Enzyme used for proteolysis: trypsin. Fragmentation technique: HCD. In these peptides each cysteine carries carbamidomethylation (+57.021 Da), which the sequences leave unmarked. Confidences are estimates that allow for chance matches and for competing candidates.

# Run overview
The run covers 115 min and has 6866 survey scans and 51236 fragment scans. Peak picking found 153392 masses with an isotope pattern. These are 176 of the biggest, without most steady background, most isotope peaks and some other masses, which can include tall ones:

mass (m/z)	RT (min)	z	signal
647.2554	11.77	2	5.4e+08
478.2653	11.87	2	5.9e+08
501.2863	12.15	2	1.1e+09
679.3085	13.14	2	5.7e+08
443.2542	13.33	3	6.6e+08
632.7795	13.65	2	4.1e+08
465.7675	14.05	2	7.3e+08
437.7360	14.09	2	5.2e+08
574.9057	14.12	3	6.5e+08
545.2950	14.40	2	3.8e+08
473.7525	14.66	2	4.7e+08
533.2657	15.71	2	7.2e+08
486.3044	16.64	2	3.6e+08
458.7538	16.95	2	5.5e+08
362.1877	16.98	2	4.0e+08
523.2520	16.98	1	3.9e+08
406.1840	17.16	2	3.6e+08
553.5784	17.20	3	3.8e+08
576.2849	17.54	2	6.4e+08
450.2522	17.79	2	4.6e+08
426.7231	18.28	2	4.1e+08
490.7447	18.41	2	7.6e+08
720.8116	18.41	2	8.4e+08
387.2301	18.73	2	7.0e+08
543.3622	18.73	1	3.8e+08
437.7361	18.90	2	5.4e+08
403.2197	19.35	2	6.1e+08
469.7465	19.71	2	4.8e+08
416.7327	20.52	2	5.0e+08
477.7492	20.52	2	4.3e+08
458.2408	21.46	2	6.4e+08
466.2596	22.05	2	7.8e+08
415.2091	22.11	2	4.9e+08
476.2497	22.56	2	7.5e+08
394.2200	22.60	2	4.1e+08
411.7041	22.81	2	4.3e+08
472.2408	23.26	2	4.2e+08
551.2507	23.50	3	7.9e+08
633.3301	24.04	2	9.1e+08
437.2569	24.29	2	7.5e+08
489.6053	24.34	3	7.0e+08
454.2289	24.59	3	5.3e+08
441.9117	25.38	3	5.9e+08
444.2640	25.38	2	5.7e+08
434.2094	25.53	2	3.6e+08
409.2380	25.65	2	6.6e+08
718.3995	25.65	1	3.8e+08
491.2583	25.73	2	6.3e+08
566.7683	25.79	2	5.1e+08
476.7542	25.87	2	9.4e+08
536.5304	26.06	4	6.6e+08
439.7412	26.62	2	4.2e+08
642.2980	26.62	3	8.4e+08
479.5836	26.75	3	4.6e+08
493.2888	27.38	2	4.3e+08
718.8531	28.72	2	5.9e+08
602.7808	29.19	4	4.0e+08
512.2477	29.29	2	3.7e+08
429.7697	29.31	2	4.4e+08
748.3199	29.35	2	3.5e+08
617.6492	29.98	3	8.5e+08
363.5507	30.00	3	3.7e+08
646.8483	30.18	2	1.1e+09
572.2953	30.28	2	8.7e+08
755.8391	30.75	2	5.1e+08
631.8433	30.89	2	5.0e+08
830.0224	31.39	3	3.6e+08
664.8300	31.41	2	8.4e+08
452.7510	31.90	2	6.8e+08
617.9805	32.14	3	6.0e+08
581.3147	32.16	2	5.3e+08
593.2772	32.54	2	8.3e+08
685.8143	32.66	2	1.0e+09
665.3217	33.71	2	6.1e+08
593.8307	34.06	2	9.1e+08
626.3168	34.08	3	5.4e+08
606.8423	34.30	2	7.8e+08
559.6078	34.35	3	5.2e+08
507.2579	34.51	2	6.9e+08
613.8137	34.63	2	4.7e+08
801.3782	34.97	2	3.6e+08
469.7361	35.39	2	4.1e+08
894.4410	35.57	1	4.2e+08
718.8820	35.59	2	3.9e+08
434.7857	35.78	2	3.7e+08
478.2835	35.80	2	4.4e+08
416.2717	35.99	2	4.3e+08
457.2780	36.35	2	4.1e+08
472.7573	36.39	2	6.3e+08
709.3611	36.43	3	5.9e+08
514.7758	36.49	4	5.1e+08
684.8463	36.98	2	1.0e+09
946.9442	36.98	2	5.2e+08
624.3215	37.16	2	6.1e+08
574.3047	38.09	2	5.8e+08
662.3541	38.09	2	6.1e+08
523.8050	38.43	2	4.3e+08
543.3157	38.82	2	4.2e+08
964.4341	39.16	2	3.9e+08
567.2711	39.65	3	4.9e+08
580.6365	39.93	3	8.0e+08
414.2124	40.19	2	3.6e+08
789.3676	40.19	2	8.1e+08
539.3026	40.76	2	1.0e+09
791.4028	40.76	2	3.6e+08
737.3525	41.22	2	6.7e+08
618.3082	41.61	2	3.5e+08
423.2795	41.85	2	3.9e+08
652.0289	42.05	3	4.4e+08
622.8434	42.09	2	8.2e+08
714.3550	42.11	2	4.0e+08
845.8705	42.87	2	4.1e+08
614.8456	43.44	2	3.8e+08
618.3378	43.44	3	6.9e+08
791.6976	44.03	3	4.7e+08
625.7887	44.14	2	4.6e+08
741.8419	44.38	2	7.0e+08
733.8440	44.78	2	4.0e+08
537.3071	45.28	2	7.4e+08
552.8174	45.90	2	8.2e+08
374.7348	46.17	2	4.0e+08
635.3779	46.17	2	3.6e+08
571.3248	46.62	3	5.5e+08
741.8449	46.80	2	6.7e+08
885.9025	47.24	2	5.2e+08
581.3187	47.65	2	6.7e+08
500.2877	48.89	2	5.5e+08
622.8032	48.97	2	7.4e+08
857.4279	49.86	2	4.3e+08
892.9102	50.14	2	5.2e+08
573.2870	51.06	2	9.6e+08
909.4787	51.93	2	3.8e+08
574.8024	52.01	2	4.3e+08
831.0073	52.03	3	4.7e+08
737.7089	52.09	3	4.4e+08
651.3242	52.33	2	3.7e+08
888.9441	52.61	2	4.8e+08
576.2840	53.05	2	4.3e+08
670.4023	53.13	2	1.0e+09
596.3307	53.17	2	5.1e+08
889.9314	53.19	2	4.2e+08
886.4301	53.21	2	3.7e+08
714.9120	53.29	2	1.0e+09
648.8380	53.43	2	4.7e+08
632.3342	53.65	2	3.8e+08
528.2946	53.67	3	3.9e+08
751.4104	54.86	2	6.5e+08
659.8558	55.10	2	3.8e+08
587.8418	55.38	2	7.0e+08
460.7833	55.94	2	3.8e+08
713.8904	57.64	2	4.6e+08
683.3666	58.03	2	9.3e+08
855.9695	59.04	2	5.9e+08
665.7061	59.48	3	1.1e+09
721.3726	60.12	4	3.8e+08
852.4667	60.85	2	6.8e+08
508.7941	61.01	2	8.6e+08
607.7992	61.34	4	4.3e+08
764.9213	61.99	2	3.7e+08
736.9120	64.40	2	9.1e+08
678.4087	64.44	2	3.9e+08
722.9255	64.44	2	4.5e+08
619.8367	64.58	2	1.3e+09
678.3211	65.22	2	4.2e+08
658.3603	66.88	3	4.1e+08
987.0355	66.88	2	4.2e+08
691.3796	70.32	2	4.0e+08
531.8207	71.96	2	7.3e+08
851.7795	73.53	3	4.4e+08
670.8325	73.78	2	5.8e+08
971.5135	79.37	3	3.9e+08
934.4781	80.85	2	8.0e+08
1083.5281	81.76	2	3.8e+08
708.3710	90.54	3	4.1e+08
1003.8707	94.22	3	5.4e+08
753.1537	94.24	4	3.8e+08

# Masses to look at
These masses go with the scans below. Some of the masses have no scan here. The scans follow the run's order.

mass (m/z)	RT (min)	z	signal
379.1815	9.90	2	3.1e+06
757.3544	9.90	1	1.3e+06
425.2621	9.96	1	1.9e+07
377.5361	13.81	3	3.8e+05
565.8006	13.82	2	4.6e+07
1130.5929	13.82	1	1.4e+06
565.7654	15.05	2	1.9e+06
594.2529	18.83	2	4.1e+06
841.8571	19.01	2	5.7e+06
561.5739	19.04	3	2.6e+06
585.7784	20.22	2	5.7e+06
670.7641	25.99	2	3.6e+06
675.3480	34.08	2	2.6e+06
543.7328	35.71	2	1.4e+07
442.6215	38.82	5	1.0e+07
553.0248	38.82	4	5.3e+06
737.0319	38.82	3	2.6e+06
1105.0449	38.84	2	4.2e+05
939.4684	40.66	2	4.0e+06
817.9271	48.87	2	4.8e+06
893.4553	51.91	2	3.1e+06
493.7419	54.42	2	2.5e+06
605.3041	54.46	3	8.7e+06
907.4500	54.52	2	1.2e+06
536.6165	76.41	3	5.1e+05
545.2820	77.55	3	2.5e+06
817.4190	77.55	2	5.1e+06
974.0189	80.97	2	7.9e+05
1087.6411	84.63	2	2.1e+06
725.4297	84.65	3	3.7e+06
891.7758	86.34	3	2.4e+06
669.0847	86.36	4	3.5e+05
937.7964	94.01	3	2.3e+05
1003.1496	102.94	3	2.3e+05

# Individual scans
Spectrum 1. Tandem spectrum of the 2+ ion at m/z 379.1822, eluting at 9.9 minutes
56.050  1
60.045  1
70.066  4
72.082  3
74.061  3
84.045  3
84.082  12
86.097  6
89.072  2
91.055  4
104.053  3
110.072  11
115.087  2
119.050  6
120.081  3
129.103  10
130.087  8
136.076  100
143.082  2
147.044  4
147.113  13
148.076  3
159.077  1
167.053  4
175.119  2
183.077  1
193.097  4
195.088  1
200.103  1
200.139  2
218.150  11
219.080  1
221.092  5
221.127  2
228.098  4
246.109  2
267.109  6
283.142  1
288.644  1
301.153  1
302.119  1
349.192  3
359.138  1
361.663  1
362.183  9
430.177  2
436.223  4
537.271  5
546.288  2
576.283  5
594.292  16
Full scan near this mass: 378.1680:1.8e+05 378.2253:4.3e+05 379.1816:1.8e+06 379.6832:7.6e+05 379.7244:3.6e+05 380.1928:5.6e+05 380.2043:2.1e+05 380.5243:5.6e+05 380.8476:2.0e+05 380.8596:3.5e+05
Hits:
  YGTSMAK, 99%
Peak annotations:
60.05 → imm S
74.06 → imm T
84.08 → imm K-NH3
104.05 → imm M
129.10 → y1-H2O
130.09 → y1-NH3
136.08 → imm Y
147.11 → y1
159.08 → int. GT
193.10 → a2
200.14 → y2-H2O
218.15 → y2
219.08 → int. SM
221.09 → b2
228.10 → int. GTS-H2O
246.11 → int. GTS
288.64 → y6-H2O++
349.19 → y3
436.22 → y4
537.27 → y5
576.28 → y6-H2O
594.29 → y6

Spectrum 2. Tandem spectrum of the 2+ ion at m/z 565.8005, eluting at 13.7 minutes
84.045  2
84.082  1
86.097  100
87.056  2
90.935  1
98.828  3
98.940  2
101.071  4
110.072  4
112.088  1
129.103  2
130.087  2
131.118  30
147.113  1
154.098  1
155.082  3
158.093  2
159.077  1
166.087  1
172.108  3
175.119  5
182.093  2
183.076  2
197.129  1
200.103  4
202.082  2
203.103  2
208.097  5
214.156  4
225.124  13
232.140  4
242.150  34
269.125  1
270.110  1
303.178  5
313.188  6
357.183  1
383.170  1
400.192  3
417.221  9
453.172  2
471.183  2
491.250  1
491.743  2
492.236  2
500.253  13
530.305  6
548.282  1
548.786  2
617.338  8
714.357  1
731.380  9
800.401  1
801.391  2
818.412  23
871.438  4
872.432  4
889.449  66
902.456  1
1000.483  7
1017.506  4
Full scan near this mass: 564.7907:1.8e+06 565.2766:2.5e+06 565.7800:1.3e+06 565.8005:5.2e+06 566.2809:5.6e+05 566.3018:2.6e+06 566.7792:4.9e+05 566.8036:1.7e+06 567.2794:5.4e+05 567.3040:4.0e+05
Hits:
  IQASNSLNAGR, 99%
Peak annotations:
84.05 → imm Q-NH3
86.10 → imm L/I
87.06 → imm N
101.07 → imm Q
112.09 → imm R-NH3
158.09 → y1-NH3
159.08 → int. AS
172.11 → int. QA-CO
175.12 → y1
200.10 → int. QA
202.08 → int. SN
214.16 → a2
225.12 → b2-NH3
232.14 → y2
242.15 → b2
303.18 → y3
313.19 → b3
400.19 → y4-NH3
417.22 → y4
500.25 → y10-H2O++
530.31 → y5
617.34 → y6
714.36 → y7-NH3
731.38 → y7
800.40 → y8-H2O
801.39 → y8-NH3
818.41 → y8
871.44 → y9-H2O
889.45 → y9
1000.48 → y10-NH3
1017.51 → y10

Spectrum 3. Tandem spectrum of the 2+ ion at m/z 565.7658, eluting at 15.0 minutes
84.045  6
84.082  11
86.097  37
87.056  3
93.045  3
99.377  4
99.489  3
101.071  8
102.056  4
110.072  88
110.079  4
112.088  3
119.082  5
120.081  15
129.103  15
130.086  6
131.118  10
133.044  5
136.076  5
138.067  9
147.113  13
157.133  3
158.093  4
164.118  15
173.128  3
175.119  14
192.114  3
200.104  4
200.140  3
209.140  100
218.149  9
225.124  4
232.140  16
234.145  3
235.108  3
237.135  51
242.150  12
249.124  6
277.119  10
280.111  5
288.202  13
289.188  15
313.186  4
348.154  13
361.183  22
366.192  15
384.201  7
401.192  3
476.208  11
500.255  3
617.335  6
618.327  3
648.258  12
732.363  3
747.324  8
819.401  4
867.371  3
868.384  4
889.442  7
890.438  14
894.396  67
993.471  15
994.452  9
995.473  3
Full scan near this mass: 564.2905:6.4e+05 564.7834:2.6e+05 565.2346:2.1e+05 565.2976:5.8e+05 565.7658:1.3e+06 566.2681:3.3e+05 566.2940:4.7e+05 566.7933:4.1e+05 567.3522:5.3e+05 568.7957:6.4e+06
Hits:
  HVFVGDDEGR, 99%
Peak annotations:
84.05 → imm E-H2O
102.06 → imm E
110.07 → imm H
112.09 → imm R-NH3
120.08 → imm F
158.09 → y1-NH3
175.12 → y1
209.14 → a2
232.14 → y2
237.14 → b2
361.18 → y3
366.19 → b3-H2O
384.20 → b3
476.21 → y4
648.26 → y6
747.32 → y7
894.40 → y8
993.47 → y9

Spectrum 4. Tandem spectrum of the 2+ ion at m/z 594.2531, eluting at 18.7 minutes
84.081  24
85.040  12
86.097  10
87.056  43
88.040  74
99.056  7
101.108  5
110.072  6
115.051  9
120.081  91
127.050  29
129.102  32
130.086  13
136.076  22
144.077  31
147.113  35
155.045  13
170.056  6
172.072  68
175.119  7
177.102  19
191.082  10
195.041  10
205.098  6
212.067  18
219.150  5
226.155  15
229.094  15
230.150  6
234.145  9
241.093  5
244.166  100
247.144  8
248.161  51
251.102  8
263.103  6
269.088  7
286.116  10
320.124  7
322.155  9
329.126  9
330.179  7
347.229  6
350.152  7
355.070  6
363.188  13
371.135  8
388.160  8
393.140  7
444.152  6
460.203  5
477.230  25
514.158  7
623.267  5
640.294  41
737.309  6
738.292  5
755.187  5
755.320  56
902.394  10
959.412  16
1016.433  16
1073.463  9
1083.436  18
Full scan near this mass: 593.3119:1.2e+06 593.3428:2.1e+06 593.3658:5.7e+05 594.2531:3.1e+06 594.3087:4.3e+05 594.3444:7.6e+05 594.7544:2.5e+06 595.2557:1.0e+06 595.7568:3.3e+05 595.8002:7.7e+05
Hits:
  NGGGFDYNDTK, 99%
Peak annotations:
84.08 → imm K-NH3
87.06 → a1
88.04 → imm D
101.11 → imm K
115.05 → int. GG
120.08 → imm F
129.10 → y1-H2O
130.09 → y1-NH3
136.08 → imm Y
144.08 → a2
147.11 → y1
155.05 → b2-NH3
172.07 → b2
177.10 → int. GF-CO
205.10 → int. GF
212.07 → b3-NH3
229.09 → b3
230.15 → y2-H2O
248.16 → y2
263.10 → int. FD
269.09 → b4-NH3
286.12 → b4
320.12 → int. GFD
363.19 → y3
393.14 → int. DYN
460.20 → y4-NH3
477.23 → y4
623.27 → y5-NH3
640.29 → y5
737.31 → y6-H2O
738.29 → y6-NH3
755.32 → y6
902.39 → y7
959.41 → y8
1016.43 → y9
1073.46 → y10

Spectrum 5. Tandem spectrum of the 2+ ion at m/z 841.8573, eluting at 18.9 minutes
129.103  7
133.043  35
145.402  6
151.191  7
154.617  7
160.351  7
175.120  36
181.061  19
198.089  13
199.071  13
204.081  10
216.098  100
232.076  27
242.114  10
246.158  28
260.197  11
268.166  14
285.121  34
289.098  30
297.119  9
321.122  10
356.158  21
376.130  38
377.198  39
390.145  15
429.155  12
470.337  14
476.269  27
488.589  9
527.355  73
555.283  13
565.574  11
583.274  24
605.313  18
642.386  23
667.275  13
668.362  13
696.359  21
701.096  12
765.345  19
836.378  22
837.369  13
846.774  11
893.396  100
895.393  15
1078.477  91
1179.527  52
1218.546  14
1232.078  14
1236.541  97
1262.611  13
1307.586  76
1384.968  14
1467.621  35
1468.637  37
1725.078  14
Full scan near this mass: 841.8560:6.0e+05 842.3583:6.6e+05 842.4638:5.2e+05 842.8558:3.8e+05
Hits:
  SQCAGTGQGACEVMAR, 99%
Peak annotations:
133.04 → imm C(cam)
175.12 → y1
198.09 → b2-H2O
199.07 → b2-NH3
204.08 → int. CA-CO
216.10 → b2
232.08 → int. CA
246.16 → y2
289.10 → int. QC
376.13 → b3
377.20 → y3
390.15 → int. CAGT
429.16 → b4-H2O
476.27 → y4
605.31 → y5
765.35 → y6
836.38 → y7
893.40 → y8
1078.48 → y10
1179.53 → y11
1218.55 → y12-H2O
1236.54 → y12
1307.59 → y13
1467.62 → y14

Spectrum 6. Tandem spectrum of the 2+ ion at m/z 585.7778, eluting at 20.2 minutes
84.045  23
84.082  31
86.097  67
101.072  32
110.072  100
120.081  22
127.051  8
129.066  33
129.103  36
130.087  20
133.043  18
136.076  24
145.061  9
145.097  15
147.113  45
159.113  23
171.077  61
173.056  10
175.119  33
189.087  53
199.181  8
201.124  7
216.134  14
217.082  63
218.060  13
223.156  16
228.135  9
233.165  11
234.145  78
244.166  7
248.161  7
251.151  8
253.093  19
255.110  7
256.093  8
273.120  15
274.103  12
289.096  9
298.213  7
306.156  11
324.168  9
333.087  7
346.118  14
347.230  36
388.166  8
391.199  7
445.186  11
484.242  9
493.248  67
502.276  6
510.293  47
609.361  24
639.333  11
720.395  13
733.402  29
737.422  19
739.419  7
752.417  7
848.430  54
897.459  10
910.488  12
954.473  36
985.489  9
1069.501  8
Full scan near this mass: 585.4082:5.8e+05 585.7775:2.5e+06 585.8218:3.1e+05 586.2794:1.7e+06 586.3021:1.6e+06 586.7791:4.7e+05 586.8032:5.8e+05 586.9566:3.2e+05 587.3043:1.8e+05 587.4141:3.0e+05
Hits:
  TDGCQVYLSK, 99%
Peak annotations:
84.05 → imm Q-NH3
84.08 → imm K-NH3
86.10 → imm L/I
101.07 → imm Q
129.10 → y1-H2O
130.09 → y1-NH3
133.04 → imm C(cam)
136.08 → imm Y
147.11 → y1
189.09 → a2
216.13 → y2-H2O
217.08 → b2
234.15 → y2
256.09 → b3-H2O
274.10 → b3
333.09 → int. DGC
346.12 → int. GCQ
347.23 → y3
388.17 → int. CQV
391.20 → int. QVY
445.19 → int. GCQV
510.29 → y4
609.36 → y5
720.40 → y6-NH3
737.42 → y6
897.46 → y7
954.47 → y8
1069.50 → y9
Further peaks fit a co-eluting peptide: IFSALHQAQR, charge 2, m/z 585.82; its peaks: y1 175.12, y4 502.28, y5 639.33, y6 752.42, y8 910.49

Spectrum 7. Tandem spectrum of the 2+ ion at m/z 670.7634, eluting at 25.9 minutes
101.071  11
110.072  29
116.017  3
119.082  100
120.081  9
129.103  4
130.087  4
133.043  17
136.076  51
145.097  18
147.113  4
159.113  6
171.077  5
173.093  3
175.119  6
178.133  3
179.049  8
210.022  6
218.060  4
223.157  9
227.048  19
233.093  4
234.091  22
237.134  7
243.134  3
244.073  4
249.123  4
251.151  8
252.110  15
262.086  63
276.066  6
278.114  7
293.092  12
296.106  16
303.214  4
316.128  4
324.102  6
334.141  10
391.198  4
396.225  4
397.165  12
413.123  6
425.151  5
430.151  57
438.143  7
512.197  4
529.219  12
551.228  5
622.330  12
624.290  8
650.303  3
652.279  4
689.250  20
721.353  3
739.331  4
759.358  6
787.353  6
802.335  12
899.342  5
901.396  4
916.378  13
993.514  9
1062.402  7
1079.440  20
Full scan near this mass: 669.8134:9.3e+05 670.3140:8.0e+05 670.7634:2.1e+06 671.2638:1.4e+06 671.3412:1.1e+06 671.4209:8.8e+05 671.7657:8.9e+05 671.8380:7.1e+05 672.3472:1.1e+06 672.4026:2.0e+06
Hits:
  TCYNLCVHNC, 99%
Peak annotations:
110.07 → imm H
133.04 → imm C(cam)
136.08 → imm Y
179.05 → y1
234.09 → a2
237.13 → int. VH
244.07 → b2-H2O
252.11 → int. HN
262.09 → b2
276.07 → y2-NH3
278.11 → int. YN
293.09 → y2
296.11 → int. CY-CO
324.10 → int. CY
391.20 → int. YNL
397.17 → int. CVH
413.12 → y3-NH3
425.15 → b3
430.15 → y3
438.14 → int. CYN
512.20 → y4-NH3
529.22 → y4
551.23 → int. CYNL
652.28 → b5
689.25 → y5
802.34 → y6
916.38 → y7
1079.44 → y8

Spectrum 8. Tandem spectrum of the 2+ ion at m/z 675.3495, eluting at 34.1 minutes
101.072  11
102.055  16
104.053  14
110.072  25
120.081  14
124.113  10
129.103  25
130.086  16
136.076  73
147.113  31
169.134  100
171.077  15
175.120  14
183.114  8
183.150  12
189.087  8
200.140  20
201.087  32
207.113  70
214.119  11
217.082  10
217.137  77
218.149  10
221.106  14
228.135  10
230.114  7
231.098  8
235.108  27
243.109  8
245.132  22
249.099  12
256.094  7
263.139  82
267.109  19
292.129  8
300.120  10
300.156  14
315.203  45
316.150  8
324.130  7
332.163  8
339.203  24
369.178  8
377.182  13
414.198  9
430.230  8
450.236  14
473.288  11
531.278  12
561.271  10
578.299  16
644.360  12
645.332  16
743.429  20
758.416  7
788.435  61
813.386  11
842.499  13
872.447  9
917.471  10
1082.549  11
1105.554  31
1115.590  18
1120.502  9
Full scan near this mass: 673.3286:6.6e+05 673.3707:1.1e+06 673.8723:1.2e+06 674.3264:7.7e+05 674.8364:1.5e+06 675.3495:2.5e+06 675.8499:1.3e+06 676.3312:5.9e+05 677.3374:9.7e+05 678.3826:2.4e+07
Hits:
  AYGSEVVLTDPAK, 99%
Peak annotations:
102.06 → imm E
129.10 → y1-H2O
130.09 → y1-NH3
136.08 → imm Y
147.11 → y1
200.14 → y2-H2O
207.11 → a2
218.15 → y2
235.11 → b2
292.13 → b3
315.20 → y3
316.15 → int. SEV
430.23 → y4
531.28 → y5
644.36 → y6
743.43 → y7
842.50 → y8
1115.59 → y11

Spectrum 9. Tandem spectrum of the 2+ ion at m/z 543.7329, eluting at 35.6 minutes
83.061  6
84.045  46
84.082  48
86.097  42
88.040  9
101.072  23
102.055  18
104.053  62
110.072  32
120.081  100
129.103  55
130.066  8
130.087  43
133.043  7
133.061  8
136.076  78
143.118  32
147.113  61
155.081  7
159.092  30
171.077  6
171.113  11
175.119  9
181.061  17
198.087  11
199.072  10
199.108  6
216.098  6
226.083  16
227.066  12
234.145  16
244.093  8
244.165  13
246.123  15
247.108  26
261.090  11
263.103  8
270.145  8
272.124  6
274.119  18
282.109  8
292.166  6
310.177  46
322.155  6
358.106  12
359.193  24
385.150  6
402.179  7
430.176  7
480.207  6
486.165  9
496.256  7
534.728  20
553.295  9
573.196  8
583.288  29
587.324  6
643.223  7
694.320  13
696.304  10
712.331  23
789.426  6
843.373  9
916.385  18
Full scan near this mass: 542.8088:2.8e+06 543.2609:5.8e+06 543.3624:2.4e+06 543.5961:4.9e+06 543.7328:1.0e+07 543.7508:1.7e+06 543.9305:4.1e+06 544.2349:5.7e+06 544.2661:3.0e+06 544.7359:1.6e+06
Hits:
  QDMESWYK, 99%
Peak annotations:
84.05 → imm E-H2O
84.08 → imm K-NH3
88.04 → imm D
101.07 → a1
102.06 → imm E
104.05 → imm M
129.10 → y1-H2O
130.09 → y1-NH3
136.08 → imm Y
147.11 → y1
159.09 → imm W
216.10 → a2
226.08 → b2-H2O
227.07 → b2-NH3
244.09 → b2
246.12 → int. SW-CO
261.09 → int. ME
274.12 → int. SW
292.17 → y2-H2O
310.18 → y2
358.11 → b3-NH3
486.17 → b4-H2O
496.26 → y3
534.73 → precursor-H2O++
573.20 → b5-H2O
583.29 → y4
694.32 → y5-H2O
712.33 → y5
843.37 → y6

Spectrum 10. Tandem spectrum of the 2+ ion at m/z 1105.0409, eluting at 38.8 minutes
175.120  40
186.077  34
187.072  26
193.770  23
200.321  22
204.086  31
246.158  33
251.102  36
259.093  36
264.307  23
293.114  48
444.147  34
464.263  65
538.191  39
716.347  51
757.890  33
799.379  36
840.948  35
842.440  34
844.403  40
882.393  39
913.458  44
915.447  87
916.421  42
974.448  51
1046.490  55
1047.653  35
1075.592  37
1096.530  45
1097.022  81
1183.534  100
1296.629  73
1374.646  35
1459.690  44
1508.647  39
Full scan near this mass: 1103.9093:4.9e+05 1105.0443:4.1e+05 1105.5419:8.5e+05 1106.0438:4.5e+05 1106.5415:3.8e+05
Hits:
  ALLNNSHYLHMAQHDFAAR, 99%
Peak annotations:
175.12 → y1
246.16 → y2
464.26 → y4
716.35 → y6
844.40 → y7
913.46 → b8
915.45 → y8
1046.49 → y9
1096.53 → precursor-NH3++
1183.53 → y10
1296.63 → y11
1459.69 → y12

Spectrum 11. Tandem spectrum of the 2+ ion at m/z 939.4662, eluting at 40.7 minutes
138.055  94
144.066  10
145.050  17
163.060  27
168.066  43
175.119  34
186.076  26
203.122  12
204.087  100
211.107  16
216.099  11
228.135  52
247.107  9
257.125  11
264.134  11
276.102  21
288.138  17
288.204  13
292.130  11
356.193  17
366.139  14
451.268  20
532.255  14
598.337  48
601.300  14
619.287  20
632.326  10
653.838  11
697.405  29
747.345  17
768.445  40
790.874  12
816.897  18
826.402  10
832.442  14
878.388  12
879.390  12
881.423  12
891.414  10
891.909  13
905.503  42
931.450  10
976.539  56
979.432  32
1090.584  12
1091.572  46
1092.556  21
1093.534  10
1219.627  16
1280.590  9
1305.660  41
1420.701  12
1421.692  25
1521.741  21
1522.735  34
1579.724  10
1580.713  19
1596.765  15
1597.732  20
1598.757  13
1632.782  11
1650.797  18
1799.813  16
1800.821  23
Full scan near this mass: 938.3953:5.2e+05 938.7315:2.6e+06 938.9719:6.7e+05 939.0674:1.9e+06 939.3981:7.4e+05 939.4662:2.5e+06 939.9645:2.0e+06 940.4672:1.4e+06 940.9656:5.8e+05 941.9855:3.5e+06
Hits:
  VQQTDSQNAHAVFYLR picked at isotope +1, 90%
Peak annotations:
175.12 → y1
211.11 → b2-NH3
228.14 → b2
288.20 → y2
356.19 → b3
451.27 → y3
598.34 → y4
697.41 → y5
768.45 → y6
816.90 → y14-NH3++
905.50 → y7
976.54 → y8
1090.58 → y9
1420.70 → y12
1421.69 → y12 isotope
1521.74 → y13
1522.74 → y13 isotope
1632.78 → y14-NH3

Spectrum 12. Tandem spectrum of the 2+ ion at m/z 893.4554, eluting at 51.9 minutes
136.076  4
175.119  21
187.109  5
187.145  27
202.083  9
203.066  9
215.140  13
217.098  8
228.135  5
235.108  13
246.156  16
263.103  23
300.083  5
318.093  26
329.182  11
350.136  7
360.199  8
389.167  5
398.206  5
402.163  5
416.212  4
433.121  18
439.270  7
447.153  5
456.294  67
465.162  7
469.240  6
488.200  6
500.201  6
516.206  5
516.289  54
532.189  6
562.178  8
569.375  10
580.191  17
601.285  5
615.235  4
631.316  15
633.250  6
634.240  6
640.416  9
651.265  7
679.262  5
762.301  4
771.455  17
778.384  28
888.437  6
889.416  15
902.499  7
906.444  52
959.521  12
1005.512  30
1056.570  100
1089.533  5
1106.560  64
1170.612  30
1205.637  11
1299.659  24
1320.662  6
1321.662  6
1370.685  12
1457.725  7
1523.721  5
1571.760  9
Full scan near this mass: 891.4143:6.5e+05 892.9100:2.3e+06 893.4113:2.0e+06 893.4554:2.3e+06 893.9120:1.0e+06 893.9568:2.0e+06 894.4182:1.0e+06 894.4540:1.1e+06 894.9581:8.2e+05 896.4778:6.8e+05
Hits:
  TINSAENPGMMAIPLAR, 99%
Peak annotations:
175.12 → y1
187.15 → a2
202.08 → int. NS
215.14 → b2
228.14 → int. IN
246.16 → y2
329.18 → b3
398.21 → b4-H2O
402.16 → int. NSAE
416.21 → b4
439.27 → y4-NH3
456.29 → y4
469.24 → b5-H2O
488.20 → int. PGMMA
569.38 → y5
601.29 → int. PGMMAI
640.42 → y6
771.46 → y7
902.50 → y8
959.52 → y9
1056.57 → y10
1170.61 → y11
1299.66 → y12
1370.69 → y13
1457.73 → y14
1523.72 → b15-NH3
1571.76 → y15
Further peaks fit a co-eluting peptide: FDSDDVTVQFDGVNAR, charge 2, m/z 892.91; its peaks: b2 263.10, b3 350.14, y3 360.20, b4 465.16, y5 516.29, b5 580.19, y6 631.32, b6 679.26, y7 778.38, y8 906.44, y9 1005.51, y10 1106.56, y12 1320.66

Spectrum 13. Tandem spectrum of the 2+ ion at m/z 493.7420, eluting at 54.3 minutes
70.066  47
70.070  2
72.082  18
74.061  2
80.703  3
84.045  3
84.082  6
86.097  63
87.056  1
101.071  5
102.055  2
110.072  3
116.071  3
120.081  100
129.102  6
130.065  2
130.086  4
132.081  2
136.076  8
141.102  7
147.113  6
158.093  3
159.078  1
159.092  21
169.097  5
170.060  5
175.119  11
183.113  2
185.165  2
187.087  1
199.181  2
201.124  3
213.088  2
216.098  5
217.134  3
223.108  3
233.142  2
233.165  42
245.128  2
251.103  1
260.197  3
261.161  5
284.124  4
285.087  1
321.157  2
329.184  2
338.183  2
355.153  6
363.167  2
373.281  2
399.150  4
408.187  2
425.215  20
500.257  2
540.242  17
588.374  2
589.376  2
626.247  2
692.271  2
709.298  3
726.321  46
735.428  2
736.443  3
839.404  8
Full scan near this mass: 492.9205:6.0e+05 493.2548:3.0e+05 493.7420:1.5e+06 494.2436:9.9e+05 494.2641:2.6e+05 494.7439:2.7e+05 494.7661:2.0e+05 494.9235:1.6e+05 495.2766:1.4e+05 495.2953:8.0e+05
Hits:
  FLWDSYR, 99%
Peak annotations:
86.10 → imm L/I
120.08 → imm F
136.08 → imm Y
158.09 → y1-NH3
159.09 → imm W
175.12 → y1
223.11 → int. SY-CO
233.17 → a2
251.10 → int. SY
261.16 → b2
321.16 → y2-NH3
338.18 → y2
355.15 → y5-NH3++
408.19 → y3-NH3
425.22 → y3
540.24 → y4
709.30 → y5-NH3
726.32 → y5
839.40 → y6

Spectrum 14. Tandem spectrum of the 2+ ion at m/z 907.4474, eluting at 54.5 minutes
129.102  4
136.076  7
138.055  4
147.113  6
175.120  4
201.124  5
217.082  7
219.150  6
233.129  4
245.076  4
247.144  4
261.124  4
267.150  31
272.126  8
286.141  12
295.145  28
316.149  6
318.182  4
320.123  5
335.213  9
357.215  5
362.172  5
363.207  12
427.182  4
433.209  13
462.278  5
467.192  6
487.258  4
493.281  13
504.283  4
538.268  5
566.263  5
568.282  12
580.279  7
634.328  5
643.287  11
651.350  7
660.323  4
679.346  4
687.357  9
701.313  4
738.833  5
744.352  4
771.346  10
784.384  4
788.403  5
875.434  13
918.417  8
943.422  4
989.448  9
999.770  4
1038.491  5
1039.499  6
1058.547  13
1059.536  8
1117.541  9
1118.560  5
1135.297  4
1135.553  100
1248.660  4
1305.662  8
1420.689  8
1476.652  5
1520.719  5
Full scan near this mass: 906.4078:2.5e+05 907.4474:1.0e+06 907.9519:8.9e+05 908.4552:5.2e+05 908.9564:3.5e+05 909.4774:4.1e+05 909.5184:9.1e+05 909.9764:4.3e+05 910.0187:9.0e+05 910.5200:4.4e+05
Hits:
  FFVDGLPYSTGHGAFAK, 99%
Peak annotations:
129.10 → y1-H2O
136.08 → imm Y
147.11 → y1
201.12 → y2-NH3
219.15 → int. FV-CO
233.13 → int. PY-CO
247.14 → int. FV
261.12 → int. PY
267.15 → a2
272.13 → int. VDG
286.14 → int. DGL
295.15 → b2
362.17 → int. FVD
493.28 → y5
538.27 → a5
566.26 → b5
568.28 → y11++
643.29 → int. PYSTGH
651.35 → a6
679.35 → b6
687.36 → y7
788.40 → y8
875.43 → y9
1038.49 → y10
1039.50 → y10 isotope
1117.54 → y11-H2O
1135.55 → y11
1305.66 → y13
1420.69 → y14

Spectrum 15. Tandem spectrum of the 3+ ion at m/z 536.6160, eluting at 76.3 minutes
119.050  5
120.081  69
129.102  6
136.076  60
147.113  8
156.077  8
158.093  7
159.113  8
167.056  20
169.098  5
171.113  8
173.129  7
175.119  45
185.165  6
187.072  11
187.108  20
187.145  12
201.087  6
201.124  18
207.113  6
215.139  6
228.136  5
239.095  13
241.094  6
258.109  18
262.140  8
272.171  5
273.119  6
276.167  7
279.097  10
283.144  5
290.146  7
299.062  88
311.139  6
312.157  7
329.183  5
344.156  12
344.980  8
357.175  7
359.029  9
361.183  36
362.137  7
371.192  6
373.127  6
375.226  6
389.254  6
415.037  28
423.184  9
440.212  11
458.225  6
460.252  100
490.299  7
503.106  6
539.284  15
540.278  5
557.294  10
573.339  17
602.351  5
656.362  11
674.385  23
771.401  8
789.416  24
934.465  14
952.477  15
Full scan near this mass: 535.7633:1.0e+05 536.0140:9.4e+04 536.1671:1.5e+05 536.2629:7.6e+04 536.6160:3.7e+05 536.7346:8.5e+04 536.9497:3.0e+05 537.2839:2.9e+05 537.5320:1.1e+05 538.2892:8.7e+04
Hits:
  VSLGEAVYDTIVADR, 99%
Peak annotations:
136.08 → imm Y
158.09 → y1-NH3
159.11 → a2
169.10 → b2-H2O
171.11 → int. LG
173.13 → int. SL-CO
175.12 → y1
187.07 → int. GE
187.11 → b2
187.15 → int. TI-CO
201.09 → int. EA
201.12 → int. SL
215.14 → int. TI
258.11 → int. GEA
273.12 → y2-NH3
279.10 → int. YD
290.15 → y2
329.18 → y6-NH3++
344.16 → y3-NH3
357.18 → int. GEAV
361.18 → y3
371.19 → int. LGEA
460.25 → y4
539.28 → b6-H2O
557.29 → b6
573.34 → y5
656.36 → b7
674.39 → y6
771.40 → y7-H2O
789.42 → y7
952.48 → y8

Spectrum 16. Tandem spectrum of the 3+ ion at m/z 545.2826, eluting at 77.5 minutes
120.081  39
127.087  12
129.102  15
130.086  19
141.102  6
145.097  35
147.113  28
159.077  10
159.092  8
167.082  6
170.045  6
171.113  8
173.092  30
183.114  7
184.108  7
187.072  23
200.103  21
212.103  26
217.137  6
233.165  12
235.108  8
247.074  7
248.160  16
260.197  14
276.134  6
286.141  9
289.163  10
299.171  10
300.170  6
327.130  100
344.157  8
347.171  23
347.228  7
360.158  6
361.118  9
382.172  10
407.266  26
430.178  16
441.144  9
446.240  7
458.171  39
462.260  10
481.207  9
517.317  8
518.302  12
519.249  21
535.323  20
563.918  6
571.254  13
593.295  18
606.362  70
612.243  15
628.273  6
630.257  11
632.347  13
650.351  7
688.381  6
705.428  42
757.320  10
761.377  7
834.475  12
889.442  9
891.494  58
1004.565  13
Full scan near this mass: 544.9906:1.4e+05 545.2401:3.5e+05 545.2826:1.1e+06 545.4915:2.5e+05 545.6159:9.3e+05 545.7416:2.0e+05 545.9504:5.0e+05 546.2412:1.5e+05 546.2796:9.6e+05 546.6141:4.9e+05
Hits:
  ATPNDMIGEVAQFIK, 99%
Peak annotations:
120.08 → imm F
129.10 → y1-H2O
130.09 → y1-NH3
145.10 → a2
147.11 → y1
159.08 → int. GE-CO
171.11 → int. IG
173.09 → b2
184.11 → int. PN-CO
187.07 → int. GE
200.10 → int. AQ
212.10 → int. PN
247.07 → int. DM
260.20 → y2
276.13 → int. QF
286.14 → int. GEV
299.17 → int. VAQ
327.13 → int. PND
347.17 → int. AQF
360.16 → int. DMI
361.12 → int. NDM
407.27 → y3
446.24 → int. VAQF
458.17 → int. PNDM
481.21 → b5-H2O
517.32 → y4-H2O
518.30 → y4-NH3
535.32 → y4
571.25 → int. PNDMI
606.36 → y5
612.24 → b6-H2O
628.27 → int. PNDMIG
630.26 → b6
705.43 → y6
834.48 → y7
891.49 → y8

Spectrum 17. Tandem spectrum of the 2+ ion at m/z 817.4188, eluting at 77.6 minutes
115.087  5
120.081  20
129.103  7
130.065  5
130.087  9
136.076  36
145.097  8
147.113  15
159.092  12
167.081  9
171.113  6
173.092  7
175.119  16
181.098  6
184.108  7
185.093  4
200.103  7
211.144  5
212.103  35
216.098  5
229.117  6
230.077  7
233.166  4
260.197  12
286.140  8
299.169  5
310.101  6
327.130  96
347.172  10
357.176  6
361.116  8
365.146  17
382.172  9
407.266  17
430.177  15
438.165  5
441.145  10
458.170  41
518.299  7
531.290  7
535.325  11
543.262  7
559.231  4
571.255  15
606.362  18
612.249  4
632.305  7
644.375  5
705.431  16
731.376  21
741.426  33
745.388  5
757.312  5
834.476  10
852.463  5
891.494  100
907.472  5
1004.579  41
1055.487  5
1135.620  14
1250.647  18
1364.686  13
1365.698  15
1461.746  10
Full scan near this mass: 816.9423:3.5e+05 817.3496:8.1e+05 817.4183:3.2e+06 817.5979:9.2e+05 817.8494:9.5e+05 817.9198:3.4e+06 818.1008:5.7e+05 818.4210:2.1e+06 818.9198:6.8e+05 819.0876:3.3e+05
Same neutral mass as scan 16, at another charge and at about the same time. Recurring here: that scan's y1, y2, y3, y4, y5, y6, y7 and y8.
Hits:
  ATPNDMIGEVAQFIK, 99%
Peak annotations:
120.08 → imm F
129.10 → y1-H2O
130.09 → y1-NH3
145.10 → a2
147.11 → y1
171.11 → int. IG
173.09 → b2
184.11 → int. PN-CO
200.10 → int. AQ
212.10 → int. PN
229.12 → int. EV
230.08 → int. ND
260.20 → y2
286.14 → int. GEV
299.17 → int. VAQ
327.13 → int. PND
347.17 → int. AQF
357.18 → int. GEVA
361.12 → int. NDM
407.27 → y3
458.17 → int. PNDM
518.30 → y4-NH3
535.33 → y4
571.26 → int. PNDMI
606.36 → y5
612.25 → b6-H2O
705.43 → y6
731.38 → y13++
834.48 → y7
891.49 → y8
1004.58 → y9
1135.62 → y10
1250.65 → y11
1364.69 → y12
1365.70 → y12 isotope
1461.75 → y13

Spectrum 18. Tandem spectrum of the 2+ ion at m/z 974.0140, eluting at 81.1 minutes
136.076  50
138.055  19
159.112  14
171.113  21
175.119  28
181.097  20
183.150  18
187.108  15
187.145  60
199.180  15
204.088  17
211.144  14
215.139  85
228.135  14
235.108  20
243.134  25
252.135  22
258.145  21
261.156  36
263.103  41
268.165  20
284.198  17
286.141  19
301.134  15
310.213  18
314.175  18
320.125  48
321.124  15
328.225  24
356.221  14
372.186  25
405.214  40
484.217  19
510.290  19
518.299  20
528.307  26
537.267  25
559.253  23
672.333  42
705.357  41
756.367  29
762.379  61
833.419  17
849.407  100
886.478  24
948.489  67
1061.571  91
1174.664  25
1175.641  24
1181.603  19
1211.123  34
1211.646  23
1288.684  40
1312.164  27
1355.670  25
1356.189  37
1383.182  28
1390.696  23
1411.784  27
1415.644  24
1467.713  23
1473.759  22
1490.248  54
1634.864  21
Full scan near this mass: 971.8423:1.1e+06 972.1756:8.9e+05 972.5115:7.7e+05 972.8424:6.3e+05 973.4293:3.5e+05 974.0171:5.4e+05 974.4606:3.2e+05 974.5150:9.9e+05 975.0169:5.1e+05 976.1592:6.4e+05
Hits:
  TLLEAMNIIVSGPAFENK, 90%
Peak annotations:
159.11 → int. VS-CO
187.11 → int. VS
187.15 → a2
215.14 → b2
228.14 → int. NI
243.13 → int. LE
261.16 → y2
310.21 → b3-H2O
328.23 → b3
356.22 → int. LLE
372.19 → y3-H2O
510.29 → b5-H2O
528.31 → b5
537.27 → y4
559.25 → int. PAFEN
705.36 → y6
756.37 → b7-NH3
762.38 → y7
849.41 → y8
886.48 → b8
948.49 → y9
1061.57 → y10
1174.66 → y11
1288.68 → y12
1473.76 → y14-NH3

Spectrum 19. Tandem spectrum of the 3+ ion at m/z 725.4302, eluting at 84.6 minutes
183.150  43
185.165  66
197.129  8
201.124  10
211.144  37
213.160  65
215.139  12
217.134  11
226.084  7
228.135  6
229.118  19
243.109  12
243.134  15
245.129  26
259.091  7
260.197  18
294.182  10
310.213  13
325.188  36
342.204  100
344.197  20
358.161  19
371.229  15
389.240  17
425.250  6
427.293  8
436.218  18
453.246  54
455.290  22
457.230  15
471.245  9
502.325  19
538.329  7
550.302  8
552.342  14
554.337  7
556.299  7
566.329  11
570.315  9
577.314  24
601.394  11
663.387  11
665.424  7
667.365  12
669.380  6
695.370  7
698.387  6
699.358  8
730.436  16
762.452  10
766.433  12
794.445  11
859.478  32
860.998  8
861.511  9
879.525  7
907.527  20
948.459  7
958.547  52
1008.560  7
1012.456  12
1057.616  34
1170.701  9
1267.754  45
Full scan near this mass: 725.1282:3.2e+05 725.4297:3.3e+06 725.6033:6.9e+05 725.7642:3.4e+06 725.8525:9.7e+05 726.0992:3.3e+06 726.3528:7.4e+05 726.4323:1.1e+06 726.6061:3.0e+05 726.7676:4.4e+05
Hits:
  IVEIPLNQPLVVEEVIELK, 99%
Peak annotations:
183.15 → int. IP-CO
185.17 → a2
201.12 → int. VE-CO
211.14 → int. IP
213.16 → b2
215.14 → int. EI-CO
228.14 → int. LN
229.12 → int. VE
243.11 → int. NQ
243.13 → int. EI
259.09 → int. EE
260.20 → y2
310.21 → int. PLV
325.19 → int. PLN
342.20 → b3
358.16 → int. VEE
371.23 → y3-H2O
389.24 → y3
427.29 → a4
453.25 → int. PLNQ
455.29 → b4
457.23 → int. VVEE
471.25 → int. EEVI
502.33 → y4
538.33 → int. PLVVE
550.30 → int. PLNQP
552.34 → b5
601.39 → y5
663.39 → int. PLNQPL
665.42 → b6
667.37 → int. PLVVEE
730.44 → y6
859.48 → y7
907.53 → b8
958.55 → y8
1057.62 → y9
1170.70 → y10
1267.75 → y11

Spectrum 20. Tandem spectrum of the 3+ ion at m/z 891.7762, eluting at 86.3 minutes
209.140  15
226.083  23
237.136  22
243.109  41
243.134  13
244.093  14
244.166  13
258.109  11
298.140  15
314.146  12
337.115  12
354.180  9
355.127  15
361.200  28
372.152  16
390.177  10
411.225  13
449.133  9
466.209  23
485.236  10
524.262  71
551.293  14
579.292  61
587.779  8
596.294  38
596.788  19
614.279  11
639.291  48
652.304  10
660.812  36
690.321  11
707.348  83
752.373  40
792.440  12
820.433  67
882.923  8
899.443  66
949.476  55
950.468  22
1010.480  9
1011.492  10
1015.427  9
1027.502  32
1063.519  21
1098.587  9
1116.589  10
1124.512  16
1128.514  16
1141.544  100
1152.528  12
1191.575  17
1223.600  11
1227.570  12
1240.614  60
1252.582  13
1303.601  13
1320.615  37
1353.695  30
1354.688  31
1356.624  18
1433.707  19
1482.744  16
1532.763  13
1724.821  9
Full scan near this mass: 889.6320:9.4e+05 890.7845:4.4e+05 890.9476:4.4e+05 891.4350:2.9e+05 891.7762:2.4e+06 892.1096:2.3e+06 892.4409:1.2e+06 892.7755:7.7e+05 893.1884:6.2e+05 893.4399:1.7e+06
Hits:
  HVDNIQIENQELVNQFLDYWR, 99%
Peak annotations:
209.14 → a2
226.08 → int. EN-H2O
237.14 → b2
243.11 → int. NQ
243.13 → int. IE
244.09 → int. EN
258.11 → int. QE
354.18 → b6++
361.20 → y2
372.15 → int. ENQ
390.18 → int. NQF
466.21 → b4
485.24 → int. QIEN
524.26 → y3
551.29 → a5
579.29 → b5
587.78 → b10-NH3++
596.29 → b10++
639.29 → y4
652.30 → b11-NH3++
660.81 → b11++
690.32 → b6-NH3
707.35 → b6
752.37 → y5
792.44 → a7
820.43 → b7
899.44 → y6
949.48 → b8
1010.48 → y7-NH3
1011.49 → y7-NH3 isotope
1027.50 → y7
1063.52 → b9
1124.51 → y8-NH3
1141.54 → y8
1191.58 → b10
1223.60 → y9-NH3
1240.61 → y9
1303.60 → b11-NH3
1320.62 → b11
1353.70 → y10
1354.69 → y10 isotope
1433.71 → b12
1482.74 → y11
1532.76 → b13

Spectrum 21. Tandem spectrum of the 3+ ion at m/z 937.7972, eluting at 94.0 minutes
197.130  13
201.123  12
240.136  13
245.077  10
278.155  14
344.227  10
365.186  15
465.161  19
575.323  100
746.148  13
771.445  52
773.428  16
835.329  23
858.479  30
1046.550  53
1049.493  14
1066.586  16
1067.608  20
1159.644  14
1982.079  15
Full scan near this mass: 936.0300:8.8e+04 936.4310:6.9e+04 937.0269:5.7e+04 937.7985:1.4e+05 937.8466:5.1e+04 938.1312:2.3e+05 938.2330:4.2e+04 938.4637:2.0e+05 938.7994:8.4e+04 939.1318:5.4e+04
Hits:
  FSDDPSWTLCSVVASLSTSPVPLSMK, 90%
Peak annotations:
197.13 → int. PV
201.12 → int. SL
278.16 → y2
365.19 → y3
465.16 → b4
575.32 → y5
771.45 → y7
835.33 → b7
858.48 → y8
1046.55 → y10
1159.64 → y11

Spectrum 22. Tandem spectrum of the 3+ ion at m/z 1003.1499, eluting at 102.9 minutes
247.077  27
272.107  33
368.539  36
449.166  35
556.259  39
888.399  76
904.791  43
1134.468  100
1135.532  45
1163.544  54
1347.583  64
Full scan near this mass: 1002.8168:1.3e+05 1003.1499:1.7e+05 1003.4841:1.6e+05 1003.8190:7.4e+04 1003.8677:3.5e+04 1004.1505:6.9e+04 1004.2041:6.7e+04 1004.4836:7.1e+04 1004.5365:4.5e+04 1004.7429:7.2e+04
Hits:
  GVCGPPPPSGSAVAQAILNVMDGFEYNMK picked at isotope +1, 60%
  another sequence or form, 40%
Peak annotations:
449.17 → int. DGFE
888.40 → y7
1134.47 → y9
1163.54 → b13
1347.58 → y11

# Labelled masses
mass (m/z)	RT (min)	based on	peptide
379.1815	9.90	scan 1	YGTSMAK
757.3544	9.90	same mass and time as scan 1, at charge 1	YGTSMAK
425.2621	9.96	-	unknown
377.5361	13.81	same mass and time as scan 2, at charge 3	IQASNSLNAGR
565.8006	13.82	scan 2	IQASNSLNAGR
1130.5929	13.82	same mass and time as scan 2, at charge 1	IQASNSLNAGR
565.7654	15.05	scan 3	HVFVGDDEGR
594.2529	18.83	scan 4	NGGGFDYNDTK
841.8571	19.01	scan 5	SQCAGTGQGACEVMAR
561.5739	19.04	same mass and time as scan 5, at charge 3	SQCAGTGQGACEVMAR
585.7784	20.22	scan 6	TDGCQVYLSK
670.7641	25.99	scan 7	TCYNLCVHNC
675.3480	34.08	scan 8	AYGSEVVLTDPAK
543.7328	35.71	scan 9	QDMESWYK
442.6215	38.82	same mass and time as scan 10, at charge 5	ALLNNSHYLHMAQHDFAAR
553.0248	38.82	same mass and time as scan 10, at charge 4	ALLNNSHYLHMAQHDFAAR
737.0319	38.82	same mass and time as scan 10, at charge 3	ALLNNSHYLHMAQHDFAAR
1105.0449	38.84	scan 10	ALLNNSHYLHMAQHDFAAR
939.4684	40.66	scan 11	VQQTDSQNAHAVFYLR picked at isotope +1
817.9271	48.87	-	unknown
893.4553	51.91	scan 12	TINSAENPGMMAIPLAR
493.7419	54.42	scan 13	FLWDSYR
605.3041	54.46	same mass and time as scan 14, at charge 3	FFVDGLPYSTGHGAFAK
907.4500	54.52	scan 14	FFVDGLPYSTGHGAFAK
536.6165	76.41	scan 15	VSLGEAVYDTIVADR
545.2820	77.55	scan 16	ATPNDMIGEVAQFIK
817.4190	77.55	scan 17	ATPNDMIGEVAQFIK
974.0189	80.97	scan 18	TLLEAMNIIVSGPAFENK
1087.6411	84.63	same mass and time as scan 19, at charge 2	IVEIPLNQPLVVEEVIELK
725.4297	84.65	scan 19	IVEIPLNQPLVVEEVIELK
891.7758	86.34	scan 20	HVDNIQIENQELVNQFLDYWR
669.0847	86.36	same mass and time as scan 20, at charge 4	HVDNIQIENQELVNQFLDYWR
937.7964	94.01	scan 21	FSDDPSWTLCSVVASLSTSPVPLSMK
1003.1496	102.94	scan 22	GVCGPPPPSGSAVAQAILNVMDGFEYNMK picked at isotope +1 (uncertain)